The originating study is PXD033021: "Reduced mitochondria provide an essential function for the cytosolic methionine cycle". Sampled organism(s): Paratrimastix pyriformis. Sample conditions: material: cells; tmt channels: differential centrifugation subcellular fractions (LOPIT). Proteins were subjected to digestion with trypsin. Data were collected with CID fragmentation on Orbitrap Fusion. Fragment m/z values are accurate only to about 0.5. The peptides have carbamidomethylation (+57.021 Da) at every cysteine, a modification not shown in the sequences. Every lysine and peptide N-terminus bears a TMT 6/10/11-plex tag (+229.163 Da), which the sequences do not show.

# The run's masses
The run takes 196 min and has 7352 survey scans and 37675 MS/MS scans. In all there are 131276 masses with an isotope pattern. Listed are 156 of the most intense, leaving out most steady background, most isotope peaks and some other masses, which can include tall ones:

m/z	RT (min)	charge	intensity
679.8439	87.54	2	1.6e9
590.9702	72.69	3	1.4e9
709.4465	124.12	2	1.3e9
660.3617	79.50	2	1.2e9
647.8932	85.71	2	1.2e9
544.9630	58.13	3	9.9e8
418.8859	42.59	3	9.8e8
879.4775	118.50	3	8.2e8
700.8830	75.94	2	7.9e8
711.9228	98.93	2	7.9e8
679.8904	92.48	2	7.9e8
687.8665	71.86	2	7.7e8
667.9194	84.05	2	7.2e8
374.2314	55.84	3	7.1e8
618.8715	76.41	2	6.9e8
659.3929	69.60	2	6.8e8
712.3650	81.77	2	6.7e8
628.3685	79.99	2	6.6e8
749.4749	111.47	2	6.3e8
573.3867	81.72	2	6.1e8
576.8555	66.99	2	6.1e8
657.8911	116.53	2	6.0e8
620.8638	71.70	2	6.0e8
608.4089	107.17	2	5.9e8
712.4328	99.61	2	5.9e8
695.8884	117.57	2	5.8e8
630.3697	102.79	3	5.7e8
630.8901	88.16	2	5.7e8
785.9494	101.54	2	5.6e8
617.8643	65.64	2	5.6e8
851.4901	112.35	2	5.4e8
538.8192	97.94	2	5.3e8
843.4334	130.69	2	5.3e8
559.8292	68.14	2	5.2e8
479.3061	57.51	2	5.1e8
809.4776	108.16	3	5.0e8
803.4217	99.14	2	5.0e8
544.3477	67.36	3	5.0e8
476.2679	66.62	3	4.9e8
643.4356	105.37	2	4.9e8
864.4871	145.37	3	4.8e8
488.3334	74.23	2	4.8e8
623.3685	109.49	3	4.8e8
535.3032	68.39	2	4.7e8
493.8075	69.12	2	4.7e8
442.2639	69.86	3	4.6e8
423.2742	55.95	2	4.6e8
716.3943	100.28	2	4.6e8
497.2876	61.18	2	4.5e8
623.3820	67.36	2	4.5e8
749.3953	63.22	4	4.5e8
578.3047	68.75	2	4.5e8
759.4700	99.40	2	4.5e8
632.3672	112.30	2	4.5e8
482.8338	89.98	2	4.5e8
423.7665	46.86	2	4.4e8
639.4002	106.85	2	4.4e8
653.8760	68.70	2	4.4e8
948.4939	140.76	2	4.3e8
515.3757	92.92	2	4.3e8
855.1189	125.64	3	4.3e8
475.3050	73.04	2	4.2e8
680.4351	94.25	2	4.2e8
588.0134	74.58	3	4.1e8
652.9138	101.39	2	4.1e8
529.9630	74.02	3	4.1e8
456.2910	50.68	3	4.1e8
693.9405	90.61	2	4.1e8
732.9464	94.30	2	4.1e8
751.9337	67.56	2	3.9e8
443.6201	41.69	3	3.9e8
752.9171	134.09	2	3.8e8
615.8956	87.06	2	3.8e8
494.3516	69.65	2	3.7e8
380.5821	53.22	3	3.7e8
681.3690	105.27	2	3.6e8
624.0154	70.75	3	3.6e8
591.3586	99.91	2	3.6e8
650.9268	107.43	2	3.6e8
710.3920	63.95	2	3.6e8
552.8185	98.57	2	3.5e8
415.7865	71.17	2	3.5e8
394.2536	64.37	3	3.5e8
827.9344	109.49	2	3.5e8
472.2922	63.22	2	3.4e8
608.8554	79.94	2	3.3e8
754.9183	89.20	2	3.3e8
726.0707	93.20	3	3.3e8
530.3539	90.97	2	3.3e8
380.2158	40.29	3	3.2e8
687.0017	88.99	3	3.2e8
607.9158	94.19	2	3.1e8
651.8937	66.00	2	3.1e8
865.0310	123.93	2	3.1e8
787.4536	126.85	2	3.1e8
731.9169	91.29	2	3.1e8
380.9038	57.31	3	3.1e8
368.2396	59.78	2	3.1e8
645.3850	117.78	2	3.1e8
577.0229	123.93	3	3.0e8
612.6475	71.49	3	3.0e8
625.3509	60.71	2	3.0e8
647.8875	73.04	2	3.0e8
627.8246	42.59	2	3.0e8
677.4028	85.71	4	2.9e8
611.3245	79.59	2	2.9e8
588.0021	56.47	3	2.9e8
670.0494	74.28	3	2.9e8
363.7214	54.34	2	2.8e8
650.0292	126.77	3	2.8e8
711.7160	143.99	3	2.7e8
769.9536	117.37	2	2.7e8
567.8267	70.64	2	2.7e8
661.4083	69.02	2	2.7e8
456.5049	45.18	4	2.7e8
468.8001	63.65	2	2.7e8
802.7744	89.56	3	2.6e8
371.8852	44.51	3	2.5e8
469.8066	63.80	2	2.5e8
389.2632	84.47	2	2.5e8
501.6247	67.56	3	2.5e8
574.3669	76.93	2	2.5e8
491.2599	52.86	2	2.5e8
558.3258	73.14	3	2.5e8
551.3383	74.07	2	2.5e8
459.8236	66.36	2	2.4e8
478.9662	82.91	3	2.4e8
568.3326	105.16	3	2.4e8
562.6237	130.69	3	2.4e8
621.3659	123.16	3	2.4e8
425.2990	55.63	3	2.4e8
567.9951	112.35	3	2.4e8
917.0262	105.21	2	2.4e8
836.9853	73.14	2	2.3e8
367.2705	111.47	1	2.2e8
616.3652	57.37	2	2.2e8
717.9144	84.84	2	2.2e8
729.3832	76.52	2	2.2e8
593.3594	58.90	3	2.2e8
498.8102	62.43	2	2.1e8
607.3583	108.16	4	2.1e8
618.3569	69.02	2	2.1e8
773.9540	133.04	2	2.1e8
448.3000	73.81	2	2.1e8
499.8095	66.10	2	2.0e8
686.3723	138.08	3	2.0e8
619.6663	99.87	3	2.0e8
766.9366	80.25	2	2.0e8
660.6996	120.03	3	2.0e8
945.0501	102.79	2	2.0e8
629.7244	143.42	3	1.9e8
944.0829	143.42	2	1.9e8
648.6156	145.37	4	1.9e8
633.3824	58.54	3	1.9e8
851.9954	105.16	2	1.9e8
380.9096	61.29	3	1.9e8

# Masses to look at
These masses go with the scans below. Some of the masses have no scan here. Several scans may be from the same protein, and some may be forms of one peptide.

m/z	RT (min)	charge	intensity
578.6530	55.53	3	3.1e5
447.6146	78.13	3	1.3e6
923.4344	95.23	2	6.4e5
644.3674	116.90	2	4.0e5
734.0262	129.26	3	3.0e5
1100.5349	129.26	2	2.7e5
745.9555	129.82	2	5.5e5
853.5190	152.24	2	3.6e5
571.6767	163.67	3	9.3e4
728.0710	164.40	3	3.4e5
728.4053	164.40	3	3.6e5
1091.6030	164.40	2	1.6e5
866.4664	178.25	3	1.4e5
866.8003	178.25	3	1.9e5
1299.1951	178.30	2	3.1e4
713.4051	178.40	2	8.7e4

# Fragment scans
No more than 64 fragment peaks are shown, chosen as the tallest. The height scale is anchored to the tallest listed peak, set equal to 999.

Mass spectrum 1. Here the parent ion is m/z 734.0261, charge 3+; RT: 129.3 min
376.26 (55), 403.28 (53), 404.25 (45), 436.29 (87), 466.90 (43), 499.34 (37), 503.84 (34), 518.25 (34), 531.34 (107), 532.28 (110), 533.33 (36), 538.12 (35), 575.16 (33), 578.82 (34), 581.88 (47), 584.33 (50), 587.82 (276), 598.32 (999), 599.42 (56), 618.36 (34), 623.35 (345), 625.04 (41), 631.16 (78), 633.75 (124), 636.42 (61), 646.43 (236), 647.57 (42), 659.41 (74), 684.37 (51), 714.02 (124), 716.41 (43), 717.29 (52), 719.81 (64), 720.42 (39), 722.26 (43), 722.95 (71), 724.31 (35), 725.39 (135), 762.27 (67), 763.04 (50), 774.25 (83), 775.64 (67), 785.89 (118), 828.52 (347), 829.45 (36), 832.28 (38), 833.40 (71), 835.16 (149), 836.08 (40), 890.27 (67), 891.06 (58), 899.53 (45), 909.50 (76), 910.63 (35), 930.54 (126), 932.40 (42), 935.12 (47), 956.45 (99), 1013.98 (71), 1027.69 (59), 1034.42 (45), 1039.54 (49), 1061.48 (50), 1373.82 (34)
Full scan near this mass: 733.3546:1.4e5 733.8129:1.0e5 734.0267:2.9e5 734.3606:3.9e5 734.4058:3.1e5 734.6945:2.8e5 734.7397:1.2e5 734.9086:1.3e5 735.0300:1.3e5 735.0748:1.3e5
What each peak is:
- 403.28: y3
- 532.28: y4
- 631.16: y5
- 909.50: y7
- 714.02: y11++
- 499.34: b3
- 659.41: b4
- 774.25: b5
- 436.29: b6++
- 1034.42: b7
- 581.88: b8++
- 646.43: b9++
- 719.81: b10++
- 835.16: b12++
- 533.33: y4 isotope
- 910.63: y7 isotope
Best hit: GVICDPYQEFMVEEVR
Conf.: 90%
Protein: Gamma-tubulin complex component 2 (PAPYR_7875, A0ABQ8UE88)

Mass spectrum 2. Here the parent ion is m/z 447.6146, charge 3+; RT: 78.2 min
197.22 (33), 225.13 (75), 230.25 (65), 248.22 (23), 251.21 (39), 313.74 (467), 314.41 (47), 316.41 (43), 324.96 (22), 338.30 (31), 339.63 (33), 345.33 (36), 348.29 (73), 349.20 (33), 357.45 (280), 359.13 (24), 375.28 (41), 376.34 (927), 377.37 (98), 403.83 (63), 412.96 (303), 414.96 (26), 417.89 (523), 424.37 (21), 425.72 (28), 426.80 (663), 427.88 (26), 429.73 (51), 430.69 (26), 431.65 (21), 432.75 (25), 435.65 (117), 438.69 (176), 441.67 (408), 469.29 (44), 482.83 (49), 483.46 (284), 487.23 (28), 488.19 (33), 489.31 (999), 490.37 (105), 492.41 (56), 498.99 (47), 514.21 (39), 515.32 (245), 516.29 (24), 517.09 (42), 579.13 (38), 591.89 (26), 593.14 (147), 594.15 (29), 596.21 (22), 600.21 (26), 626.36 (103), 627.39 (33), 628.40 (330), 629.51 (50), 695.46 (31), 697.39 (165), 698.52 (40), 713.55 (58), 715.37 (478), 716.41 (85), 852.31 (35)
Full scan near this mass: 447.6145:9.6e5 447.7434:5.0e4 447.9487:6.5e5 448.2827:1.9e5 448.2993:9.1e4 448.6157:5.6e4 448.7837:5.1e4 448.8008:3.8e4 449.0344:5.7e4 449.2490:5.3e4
What each peak is:
- 376.34: y1
- 489.31: y2
- 626.36: y3
- 713.55: y4
- 357.45: y4++
- 498.99: y7++
- 345.33: b1
- 515.32: b3
- 628.40: b4
- 715.37: b5
- 426.80: b6++
- 483.46: b7++
- 697.39: b5-H2O
- 417.89: b6-H2O++
- 441.67: precursor-H2O+++
- 377.37: y1 isotope
- 490.37: y2 isotope
- 516.29: b3 isotope
- 627.39: y3 isotope
- 629.51: b4 isotope
- 698.52: b5-H2O isotope
- 716.41: b5 isotope
Best hit: DGLISHLK
Conf.: 99%
Protein: Gamma-tubulin complex component 2 (PAPYR_7875, A0ABQ8UE88)

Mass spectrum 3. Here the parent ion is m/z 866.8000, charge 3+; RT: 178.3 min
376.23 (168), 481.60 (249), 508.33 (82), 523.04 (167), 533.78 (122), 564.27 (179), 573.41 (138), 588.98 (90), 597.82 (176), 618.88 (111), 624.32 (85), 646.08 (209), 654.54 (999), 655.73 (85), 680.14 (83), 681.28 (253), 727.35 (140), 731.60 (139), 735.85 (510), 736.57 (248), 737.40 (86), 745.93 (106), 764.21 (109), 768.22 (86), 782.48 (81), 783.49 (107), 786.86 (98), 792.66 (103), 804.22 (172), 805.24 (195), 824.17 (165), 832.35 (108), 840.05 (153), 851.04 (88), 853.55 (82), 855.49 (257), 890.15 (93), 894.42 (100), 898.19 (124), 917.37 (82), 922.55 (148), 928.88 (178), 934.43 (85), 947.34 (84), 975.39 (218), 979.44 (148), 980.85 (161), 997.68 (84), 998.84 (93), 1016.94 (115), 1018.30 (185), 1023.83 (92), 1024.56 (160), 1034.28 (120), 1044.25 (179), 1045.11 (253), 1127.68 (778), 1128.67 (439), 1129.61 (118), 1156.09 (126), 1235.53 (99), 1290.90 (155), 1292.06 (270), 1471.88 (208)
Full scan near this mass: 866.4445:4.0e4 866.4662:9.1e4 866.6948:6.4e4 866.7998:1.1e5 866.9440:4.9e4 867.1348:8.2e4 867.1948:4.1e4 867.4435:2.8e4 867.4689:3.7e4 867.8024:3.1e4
What each peak is:
- 804.22: y6
- 917.37: y7
- 1127.68: y9
- 564.27: y9++
- 646.08: y10++
- 934.43: y15++
- 731.60: b5
- 979.44: b7
- 654.54: b10++
- 735.85: b11++
- 1128.67: y9 isotope
Best hit: VSSDITFSQLYPLLNTDWLR selected as M+1
Conf.: 90%
Protein: Terminal uridylyltransferase (PAPYR_6564, A0ABQ8UF26)

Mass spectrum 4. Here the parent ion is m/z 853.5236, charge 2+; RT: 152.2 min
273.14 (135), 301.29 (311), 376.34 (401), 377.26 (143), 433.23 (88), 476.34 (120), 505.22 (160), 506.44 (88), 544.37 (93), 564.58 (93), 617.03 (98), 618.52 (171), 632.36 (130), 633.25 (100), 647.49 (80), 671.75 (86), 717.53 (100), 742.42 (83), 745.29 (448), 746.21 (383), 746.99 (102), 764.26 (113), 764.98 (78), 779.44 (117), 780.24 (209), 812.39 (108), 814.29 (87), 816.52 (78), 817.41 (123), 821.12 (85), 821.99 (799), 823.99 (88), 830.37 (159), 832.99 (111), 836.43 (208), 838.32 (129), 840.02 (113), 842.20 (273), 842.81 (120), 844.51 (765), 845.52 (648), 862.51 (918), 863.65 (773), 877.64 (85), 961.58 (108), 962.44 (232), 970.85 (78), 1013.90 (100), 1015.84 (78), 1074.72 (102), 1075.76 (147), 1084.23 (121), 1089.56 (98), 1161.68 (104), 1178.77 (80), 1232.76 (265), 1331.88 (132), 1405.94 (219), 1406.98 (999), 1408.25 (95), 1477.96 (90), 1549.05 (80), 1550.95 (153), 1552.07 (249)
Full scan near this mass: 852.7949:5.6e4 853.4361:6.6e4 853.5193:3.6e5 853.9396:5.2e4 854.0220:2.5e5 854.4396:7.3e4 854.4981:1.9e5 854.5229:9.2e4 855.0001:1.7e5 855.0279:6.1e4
What each peak is:
- 376.34: y1
- 505.22: y2
- 618.52: y3
- 862.51: y5
- 961.58: y6
- 1074.72: y7
- 1405.94: y10
- 301.29: b1
- 632.36: b4
- 745.29: b5
- 273.14: a1
- 816.52: a6
- 377.26: y1 isotope
Best hit: APSFLVPFLEK
Conf.: 90%
Protein: Gamma-tubulin complex component 2 (PAPYR_7875, A0ABQ8UE88)

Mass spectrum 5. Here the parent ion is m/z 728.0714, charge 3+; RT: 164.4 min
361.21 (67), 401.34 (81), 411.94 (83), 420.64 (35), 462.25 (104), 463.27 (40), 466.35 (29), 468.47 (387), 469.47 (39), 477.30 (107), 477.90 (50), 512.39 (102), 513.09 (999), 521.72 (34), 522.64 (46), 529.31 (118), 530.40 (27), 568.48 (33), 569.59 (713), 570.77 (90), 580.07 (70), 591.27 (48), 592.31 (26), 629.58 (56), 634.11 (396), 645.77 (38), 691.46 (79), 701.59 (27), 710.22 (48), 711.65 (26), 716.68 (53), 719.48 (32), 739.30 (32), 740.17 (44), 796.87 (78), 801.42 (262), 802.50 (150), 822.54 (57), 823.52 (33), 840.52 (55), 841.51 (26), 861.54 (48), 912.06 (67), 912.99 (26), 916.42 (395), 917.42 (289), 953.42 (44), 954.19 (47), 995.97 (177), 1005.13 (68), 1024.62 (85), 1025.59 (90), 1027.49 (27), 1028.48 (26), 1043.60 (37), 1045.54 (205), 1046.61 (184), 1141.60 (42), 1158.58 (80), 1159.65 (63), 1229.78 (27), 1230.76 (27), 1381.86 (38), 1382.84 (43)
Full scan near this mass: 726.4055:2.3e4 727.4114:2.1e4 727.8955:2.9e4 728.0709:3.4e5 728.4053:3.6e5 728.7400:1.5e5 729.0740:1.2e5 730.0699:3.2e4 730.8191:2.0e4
What each peak is:
- 361.21: y2
- 462.25: y3
- 591.27: y4
- 801.42: y6
- 401.34: y6++
- 916.42: y7
- 1045.54: y8
- 1158.58: y9
- 529.31: b3
- 840.52: b6
- 477.30: b7++
- 1024.62: b8
- 513.09: b8++
- 569.59: b9++
- 634.11: b10++
- 1381.86: b11
- 691.46: b11++
- 1027.49: y8-H2O
- 822.54: b6-H2O
- 463.27: y3 isotope
- 530.40: b3 isotope
- 802.50: y6 isotope
- 823.52: b6-H2O isotope
- 841.51: b6 isotope
- 917.42: y7 isotope
- 1159.65: y9 isotope
Best hit: DLAPLTLAIEDPIETWR
Conf.: 99%
Protein: Terminal uridylyltransferase (PAPYR_6564, A0ABQ8UF26)

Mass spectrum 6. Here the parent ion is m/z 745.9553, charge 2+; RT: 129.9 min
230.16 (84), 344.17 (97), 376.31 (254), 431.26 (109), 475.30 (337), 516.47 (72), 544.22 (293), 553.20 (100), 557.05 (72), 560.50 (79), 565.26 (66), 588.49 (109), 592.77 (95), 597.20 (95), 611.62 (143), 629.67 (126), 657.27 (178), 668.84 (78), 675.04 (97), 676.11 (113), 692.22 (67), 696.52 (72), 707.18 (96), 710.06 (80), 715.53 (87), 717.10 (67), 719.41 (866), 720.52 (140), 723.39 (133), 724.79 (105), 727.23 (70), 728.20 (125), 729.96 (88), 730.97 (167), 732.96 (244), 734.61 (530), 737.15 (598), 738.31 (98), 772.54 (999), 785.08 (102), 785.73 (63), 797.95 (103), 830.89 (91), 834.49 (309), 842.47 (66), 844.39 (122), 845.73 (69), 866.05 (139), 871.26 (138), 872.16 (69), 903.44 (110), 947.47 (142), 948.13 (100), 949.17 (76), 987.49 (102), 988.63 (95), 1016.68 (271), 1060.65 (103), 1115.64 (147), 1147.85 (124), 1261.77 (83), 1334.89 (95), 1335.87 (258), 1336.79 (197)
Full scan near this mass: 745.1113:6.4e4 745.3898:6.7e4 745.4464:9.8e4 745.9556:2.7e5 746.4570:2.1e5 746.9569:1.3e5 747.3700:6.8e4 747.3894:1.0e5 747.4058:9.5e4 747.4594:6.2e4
What each peak is:
- 376.31: y1
- 475.30: y2
- 588.49: y3
- 719.41: y4
- 834.49: y5
- 947.47: y6
- 1060.65: y7
- 1147.85: y8
- 344.17: b1
- 431.26: b2
- 544.22: b3
- 657.27: b4
- 772.54: b5
- 903.44: b6
- 1016.68: b7
- 1115.64: b8
- 565.26: y8-H2O++
- 516.47: a3
- 737.15: precursor-H2O++
- 720.52: y4 isotope
Best hit: NSLIDMIVK
Conf.: 99%
Protein: Terminal uridylyltransferase (PAPYR_6564, A0ABQ8UF26)

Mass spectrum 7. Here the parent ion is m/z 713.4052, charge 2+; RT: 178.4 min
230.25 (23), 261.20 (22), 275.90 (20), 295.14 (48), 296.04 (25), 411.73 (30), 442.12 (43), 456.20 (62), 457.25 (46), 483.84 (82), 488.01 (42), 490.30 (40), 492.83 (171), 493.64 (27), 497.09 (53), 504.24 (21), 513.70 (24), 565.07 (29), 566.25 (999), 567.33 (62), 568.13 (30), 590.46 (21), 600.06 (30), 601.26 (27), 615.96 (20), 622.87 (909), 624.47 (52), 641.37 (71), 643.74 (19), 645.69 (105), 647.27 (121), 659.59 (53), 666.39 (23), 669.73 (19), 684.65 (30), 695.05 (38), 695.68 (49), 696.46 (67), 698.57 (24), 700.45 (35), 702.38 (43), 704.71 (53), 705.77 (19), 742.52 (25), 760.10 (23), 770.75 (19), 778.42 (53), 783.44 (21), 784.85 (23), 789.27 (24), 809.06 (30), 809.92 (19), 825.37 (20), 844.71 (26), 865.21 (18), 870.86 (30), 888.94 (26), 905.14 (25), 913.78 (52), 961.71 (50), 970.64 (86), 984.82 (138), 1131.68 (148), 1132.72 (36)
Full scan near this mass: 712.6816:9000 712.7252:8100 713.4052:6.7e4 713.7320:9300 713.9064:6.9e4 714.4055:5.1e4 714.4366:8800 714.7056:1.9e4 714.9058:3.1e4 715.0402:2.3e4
What each peak is:
- 295.14: y2
- 442.12: y3
- 970.64: y8
- 666.39: b4
- 984.82: b7
- 1131.68: b8
- 1132.72: b8 isotope
Best hit: ILPLCSAFLY
Conf.: 90%
Protein: Gamma-tubulin complex component 2 (PAPYR_7875, A0ABQ8UE88)

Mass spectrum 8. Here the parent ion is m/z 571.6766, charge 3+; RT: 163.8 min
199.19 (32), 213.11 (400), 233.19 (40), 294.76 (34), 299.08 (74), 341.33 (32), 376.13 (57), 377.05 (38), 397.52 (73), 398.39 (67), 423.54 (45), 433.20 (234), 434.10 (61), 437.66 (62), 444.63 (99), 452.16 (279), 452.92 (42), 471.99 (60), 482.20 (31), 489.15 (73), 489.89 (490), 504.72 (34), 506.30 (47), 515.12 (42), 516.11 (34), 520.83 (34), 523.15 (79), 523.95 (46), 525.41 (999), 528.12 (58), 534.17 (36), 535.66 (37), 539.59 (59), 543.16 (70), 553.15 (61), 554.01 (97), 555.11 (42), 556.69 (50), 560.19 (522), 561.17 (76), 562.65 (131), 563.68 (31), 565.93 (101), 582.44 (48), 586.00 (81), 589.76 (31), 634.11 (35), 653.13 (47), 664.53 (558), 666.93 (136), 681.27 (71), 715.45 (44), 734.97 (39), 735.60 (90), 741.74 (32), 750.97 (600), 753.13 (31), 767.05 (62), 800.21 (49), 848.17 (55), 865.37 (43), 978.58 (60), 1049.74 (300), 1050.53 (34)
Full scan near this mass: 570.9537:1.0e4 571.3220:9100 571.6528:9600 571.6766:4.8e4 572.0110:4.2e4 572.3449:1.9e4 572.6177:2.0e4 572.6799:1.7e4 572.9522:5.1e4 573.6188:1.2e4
What each peak is:
- 213.11: y2
- 664.53: y7
- 735.60: y8
- 539.59: b3
- 433.20: b7++
- 978.58: b8
- 489.89: b8++
- 1049.74: b9
- 525.41: b9++
- 666.93: b12++
- 750.97: b14++
- 565.93: precursor-H2O+++
Best hit: VPLAALALAPEGPAPP
Conf.: 90%
Protein: Uncharacterized protein (PAPYR_4343, A0ABQ8UK63)

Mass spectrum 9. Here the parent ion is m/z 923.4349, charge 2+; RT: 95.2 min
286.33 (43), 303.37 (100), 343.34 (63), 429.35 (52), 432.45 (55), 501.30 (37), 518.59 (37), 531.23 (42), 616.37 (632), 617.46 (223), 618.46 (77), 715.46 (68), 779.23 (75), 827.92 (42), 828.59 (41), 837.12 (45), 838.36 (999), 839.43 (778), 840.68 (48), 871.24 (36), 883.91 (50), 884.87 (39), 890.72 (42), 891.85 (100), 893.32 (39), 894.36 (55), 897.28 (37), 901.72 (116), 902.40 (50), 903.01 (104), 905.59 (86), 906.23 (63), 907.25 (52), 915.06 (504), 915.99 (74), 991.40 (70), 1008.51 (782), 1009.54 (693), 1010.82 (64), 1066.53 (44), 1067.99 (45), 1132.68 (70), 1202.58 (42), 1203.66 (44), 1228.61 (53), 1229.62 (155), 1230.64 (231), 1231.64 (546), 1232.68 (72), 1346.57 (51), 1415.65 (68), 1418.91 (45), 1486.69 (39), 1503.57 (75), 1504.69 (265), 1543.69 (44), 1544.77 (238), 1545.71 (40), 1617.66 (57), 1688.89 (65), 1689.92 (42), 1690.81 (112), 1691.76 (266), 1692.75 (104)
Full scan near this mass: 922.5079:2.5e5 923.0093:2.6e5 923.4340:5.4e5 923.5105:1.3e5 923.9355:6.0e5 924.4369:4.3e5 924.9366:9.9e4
What each peak is:
- 303.37: y2
- 432.45: y3
- 838.36: y6
- 1230.64: y9
- 1503.57: y12
- 343.34: b1
- 501.30: b3
- 616.37: b4
- 893.32: b6
- 1008.51: b7
- 1228.61: b9
- 1543.69: b11
- 1486.69: y12-NH3
- 991.40: b7-NH3
- 617.46: b4 isotope
Best hit: LGTDYNDGYWEQR
Conf.: 99%
Protein: Gamma-tubulin complex component 2 (PAPYR_7875, A0ABQ8UE88)

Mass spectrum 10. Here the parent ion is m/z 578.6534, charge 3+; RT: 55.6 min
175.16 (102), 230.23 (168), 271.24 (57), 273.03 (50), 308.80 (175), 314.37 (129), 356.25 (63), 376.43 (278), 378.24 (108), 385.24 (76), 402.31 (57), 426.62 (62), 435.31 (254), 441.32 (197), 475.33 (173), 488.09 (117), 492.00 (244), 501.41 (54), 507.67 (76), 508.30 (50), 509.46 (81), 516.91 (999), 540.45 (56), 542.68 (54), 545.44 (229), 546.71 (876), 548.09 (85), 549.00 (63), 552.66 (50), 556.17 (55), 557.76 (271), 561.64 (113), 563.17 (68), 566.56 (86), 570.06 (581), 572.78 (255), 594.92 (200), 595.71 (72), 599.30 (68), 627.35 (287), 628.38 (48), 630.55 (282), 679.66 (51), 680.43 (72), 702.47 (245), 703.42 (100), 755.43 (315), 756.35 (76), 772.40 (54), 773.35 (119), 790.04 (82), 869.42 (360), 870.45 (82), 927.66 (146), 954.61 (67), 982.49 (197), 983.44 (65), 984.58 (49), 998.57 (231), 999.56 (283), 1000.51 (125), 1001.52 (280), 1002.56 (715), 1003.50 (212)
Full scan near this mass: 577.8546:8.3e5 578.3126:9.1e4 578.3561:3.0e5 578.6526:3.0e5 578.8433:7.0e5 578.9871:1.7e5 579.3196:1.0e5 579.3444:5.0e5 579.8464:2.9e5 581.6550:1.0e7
What each peak is:
- 376.43: y1
- 475.33: y2
- 546.71: y3
- 702.47: y5
- 501.41: b2
- 308.80: b3++
- 516.91: b7++
- 545.44: b8++
- 594.92: b9++
- 630.55: b10++
- 599.30: b3-NH3
- 572.78: precursor-H2O+++
- 703.42: y5 isotope
Best hit: RDDEATDGVAVK
Conf.: 80%
Protein: Terminal uridylyltransferase (PAPYR_6564, A0ABQ8UF26), if the peptide is right

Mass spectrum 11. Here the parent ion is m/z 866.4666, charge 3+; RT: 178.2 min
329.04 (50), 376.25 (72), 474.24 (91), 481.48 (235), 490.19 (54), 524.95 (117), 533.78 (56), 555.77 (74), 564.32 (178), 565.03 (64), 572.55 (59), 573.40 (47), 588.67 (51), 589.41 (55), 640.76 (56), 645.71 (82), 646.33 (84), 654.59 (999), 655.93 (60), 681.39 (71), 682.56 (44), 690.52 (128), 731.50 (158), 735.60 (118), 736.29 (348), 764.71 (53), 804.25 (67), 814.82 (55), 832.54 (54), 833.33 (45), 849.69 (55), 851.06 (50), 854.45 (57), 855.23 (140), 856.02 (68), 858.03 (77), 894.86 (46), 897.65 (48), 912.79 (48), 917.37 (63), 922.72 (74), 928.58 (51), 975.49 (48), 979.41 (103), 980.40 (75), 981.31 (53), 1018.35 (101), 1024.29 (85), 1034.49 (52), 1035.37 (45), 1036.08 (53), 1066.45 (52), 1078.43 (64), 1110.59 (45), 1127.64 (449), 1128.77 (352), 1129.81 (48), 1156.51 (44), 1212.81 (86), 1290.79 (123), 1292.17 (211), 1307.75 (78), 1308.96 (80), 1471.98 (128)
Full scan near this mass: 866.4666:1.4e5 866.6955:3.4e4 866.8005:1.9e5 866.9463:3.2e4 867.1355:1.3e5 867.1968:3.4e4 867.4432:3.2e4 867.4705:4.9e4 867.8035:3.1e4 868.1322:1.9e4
What each peak is:
- 474.24: y3
- 589.41: y4
- 690.52: y5
- 1127.64: y9
- 564.32: y9++
- 1290.79: y10
- 646.33: y10++
- 731.50: b5
- 832.54: b6
- 979.41: b7
- 1066.45: b8
- 1307.75: b10
- 654.59: b10++
- 736.29: b11++
- 897.65: b14++
- 1110.59: y9-NH3
- 980.40: b7 isotope
- 1128.77: y9 isotope
Best hit: VSSDITFSQLYPLLNTDWLR
Conf.: 99%
Protein: Terminal uridylyltransferase (PAPYR_6564, A0ABQ8UF26)

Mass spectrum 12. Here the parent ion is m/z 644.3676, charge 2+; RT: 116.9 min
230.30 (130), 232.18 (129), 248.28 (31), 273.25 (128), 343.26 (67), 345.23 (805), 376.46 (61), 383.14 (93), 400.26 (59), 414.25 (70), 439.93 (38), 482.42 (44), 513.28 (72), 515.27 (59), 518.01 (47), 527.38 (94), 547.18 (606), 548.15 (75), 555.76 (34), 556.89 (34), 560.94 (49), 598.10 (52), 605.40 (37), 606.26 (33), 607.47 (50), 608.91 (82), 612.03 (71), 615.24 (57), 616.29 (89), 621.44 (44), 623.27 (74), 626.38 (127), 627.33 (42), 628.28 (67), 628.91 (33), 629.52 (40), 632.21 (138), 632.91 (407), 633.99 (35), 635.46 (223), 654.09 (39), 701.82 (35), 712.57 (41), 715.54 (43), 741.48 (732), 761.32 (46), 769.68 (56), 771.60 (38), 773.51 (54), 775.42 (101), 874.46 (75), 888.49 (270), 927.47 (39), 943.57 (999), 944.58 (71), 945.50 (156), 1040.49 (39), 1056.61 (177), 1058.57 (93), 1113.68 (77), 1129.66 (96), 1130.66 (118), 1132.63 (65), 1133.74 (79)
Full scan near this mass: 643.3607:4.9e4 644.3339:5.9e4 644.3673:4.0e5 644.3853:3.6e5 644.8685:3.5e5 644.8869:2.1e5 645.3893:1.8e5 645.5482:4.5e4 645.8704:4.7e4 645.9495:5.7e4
What each peak is:
- 232.18: y2
- 547.18: y4
- 761.32: y6
- 874.46: y7
- 945.50: y8
- 343.26: b1
- 414.25: b2
- 527.38: b3
- 626.38: b4
- 741.48: b5
- 1056.61: b7
- 1113.68: b8
- 635.46: precursor-H2O++
- 548.15: y4 isotope
- 627.33: b4 isotope
Best hit: LALVDWEGR
Conf.: 98%
Protein: Uncharacterized protein (PAPYR_4343, A0ABQ8UK63)

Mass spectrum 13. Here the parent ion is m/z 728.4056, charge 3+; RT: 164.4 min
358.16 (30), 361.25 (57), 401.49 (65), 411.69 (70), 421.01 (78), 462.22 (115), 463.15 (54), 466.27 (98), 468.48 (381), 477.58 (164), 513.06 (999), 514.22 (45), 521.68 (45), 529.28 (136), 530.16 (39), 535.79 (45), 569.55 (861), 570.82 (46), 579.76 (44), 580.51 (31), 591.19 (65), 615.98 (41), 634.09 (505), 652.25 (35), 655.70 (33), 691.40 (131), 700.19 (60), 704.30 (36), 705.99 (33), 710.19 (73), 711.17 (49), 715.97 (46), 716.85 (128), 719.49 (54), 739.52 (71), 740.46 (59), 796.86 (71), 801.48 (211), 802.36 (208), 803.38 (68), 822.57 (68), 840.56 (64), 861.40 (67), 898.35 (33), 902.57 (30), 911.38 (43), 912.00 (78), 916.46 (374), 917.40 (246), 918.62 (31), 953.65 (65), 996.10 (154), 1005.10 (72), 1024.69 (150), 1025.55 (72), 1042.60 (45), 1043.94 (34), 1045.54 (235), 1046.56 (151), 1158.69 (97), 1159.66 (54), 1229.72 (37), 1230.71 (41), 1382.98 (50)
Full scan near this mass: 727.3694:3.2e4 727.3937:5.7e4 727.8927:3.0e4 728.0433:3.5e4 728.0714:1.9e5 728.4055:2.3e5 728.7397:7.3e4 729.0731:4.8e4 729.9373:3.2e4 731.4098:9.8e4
What each peak is:
- 361.25: y2
- 462.22: y3
- 801.48: y6
- 916.46: y7
- 1045.54: y8
- 1158.69: y9
- 579.76: y9++
- 1229.72: y10
- 529.28: b3
- 739.52: b5
- 840.56: b6
- 953.65: b7
- 477.58: b7++
- 1024.69: b8
- 513.06: b8++
- 569.55: b9++
- 634.09: b10++
- 691.40: b11++
- 822.57: b6-H2O
- 902.57: b15-H2O++
- 530.16: b3 isotope
- 917.40: y7 isotope
- 1025.55: b8 isotope
- 1046.56: y8 isotope
- 1159.66: y9 isotope
Best hit: DLAPLTLAIEDPIETWR selected as M+1
Conf.: 99%
Protein: Terminal uridylyltransferase (PAPYR_6564, A0ABQ8UF26)

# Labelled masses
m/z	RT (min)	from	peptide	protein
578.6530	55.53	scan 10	RDDEATDGVAVK (uncertain)	Terminal uridylyltransferase (A0ABQ8UF26), if the peptide is right
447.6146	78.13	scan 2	DGLISHLK	Gamma-tubulin complex component 2 (A0ABQ8UE88)
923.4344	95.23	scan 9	LGTDYNDGYWEQR	Gamma-tubulin complex component 2 (A0ABQ8UE88)
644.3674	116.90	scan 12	LALVDWEGR	Uncharacterized protein (A0ABQ8UK63)
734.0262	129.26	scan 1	GVICDPYQEFMVEEVR	Gamma-tubulin complex component 2 (A0ABQ8UE88)
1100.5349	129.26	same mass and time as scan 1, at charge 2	GVICDPYQEFMVEEVR	Gamma-tubulin complex component 2 (A0ABQ8UE88)
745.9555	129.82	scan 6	NSLIDMIVK	Terminal uridylyltransferase (A0ABQ8UF26)
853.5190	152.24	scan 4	APSFLVPFLEK	Gamma-tubulin complex component 2 (A0ABQ8UE88)
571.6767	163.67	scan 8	VPLAALALAPEGPAPP	Uncharacterized protein (A0ABQ8UK63)
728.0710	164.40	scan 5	DLAPLTLAIEDPIETWR	Terminal uridylyltransferase (A0ABQ8UF26)
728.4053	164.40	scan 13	DLAPLTLAIEDPIETWR selected as M+1	Terminal uridylyltransferase (A0ABQ8UF26)
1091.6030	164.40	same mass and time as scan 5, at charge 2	DLAPLTLAIEDPIETWR	Terminal uridylyltransferase (A0ABQ8UF26)
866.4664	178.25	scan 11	VSSDITFSQLYPLLNTDWLR	Terminal uridylyltransferase (A0ABQ8UF26)
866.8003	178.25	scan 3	VSSDITFSQLYPLLNTDWLR selected as M+1	Terminal uridylyltransferase (A0ABQ8UF26)
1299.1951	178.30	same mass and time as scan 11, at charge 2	VSSDITFSQLYPLLNTDWLR	Terminal uridylyltransferase (A0ABQ8UF26)
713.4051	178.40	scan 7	ILPLCSAFLY	Gamma-tubulin complex component 2 (A0ABQ8UE88)

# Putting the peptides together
- Scans 1, 2, 4, 7 and 9: 5 peptides of Gamma-tubulin complex component 2 (PAPYR_7875, A0ABQ8UE88). These scans cover residues 60-69, 211-226, 233-245, 253-263 and 324-331 of its 777 residues.
- Scans 3, 5, 6, 11 and 13: 3 peptides of Terminal uridylyltransferase (PAPYR_6564, A0ABQ8UF26). These scans cover residues 136-144, 202-221 and 430-446 of its 589 residues. Scan 10 may belong here too.
- Scans 8 and 12: 2 peptides of Uncharacterized protein (PAPYR_4343, A0ABQ8UK63). These scans cover residues 1731-1739 and 2546-2561 of its 2561 residues.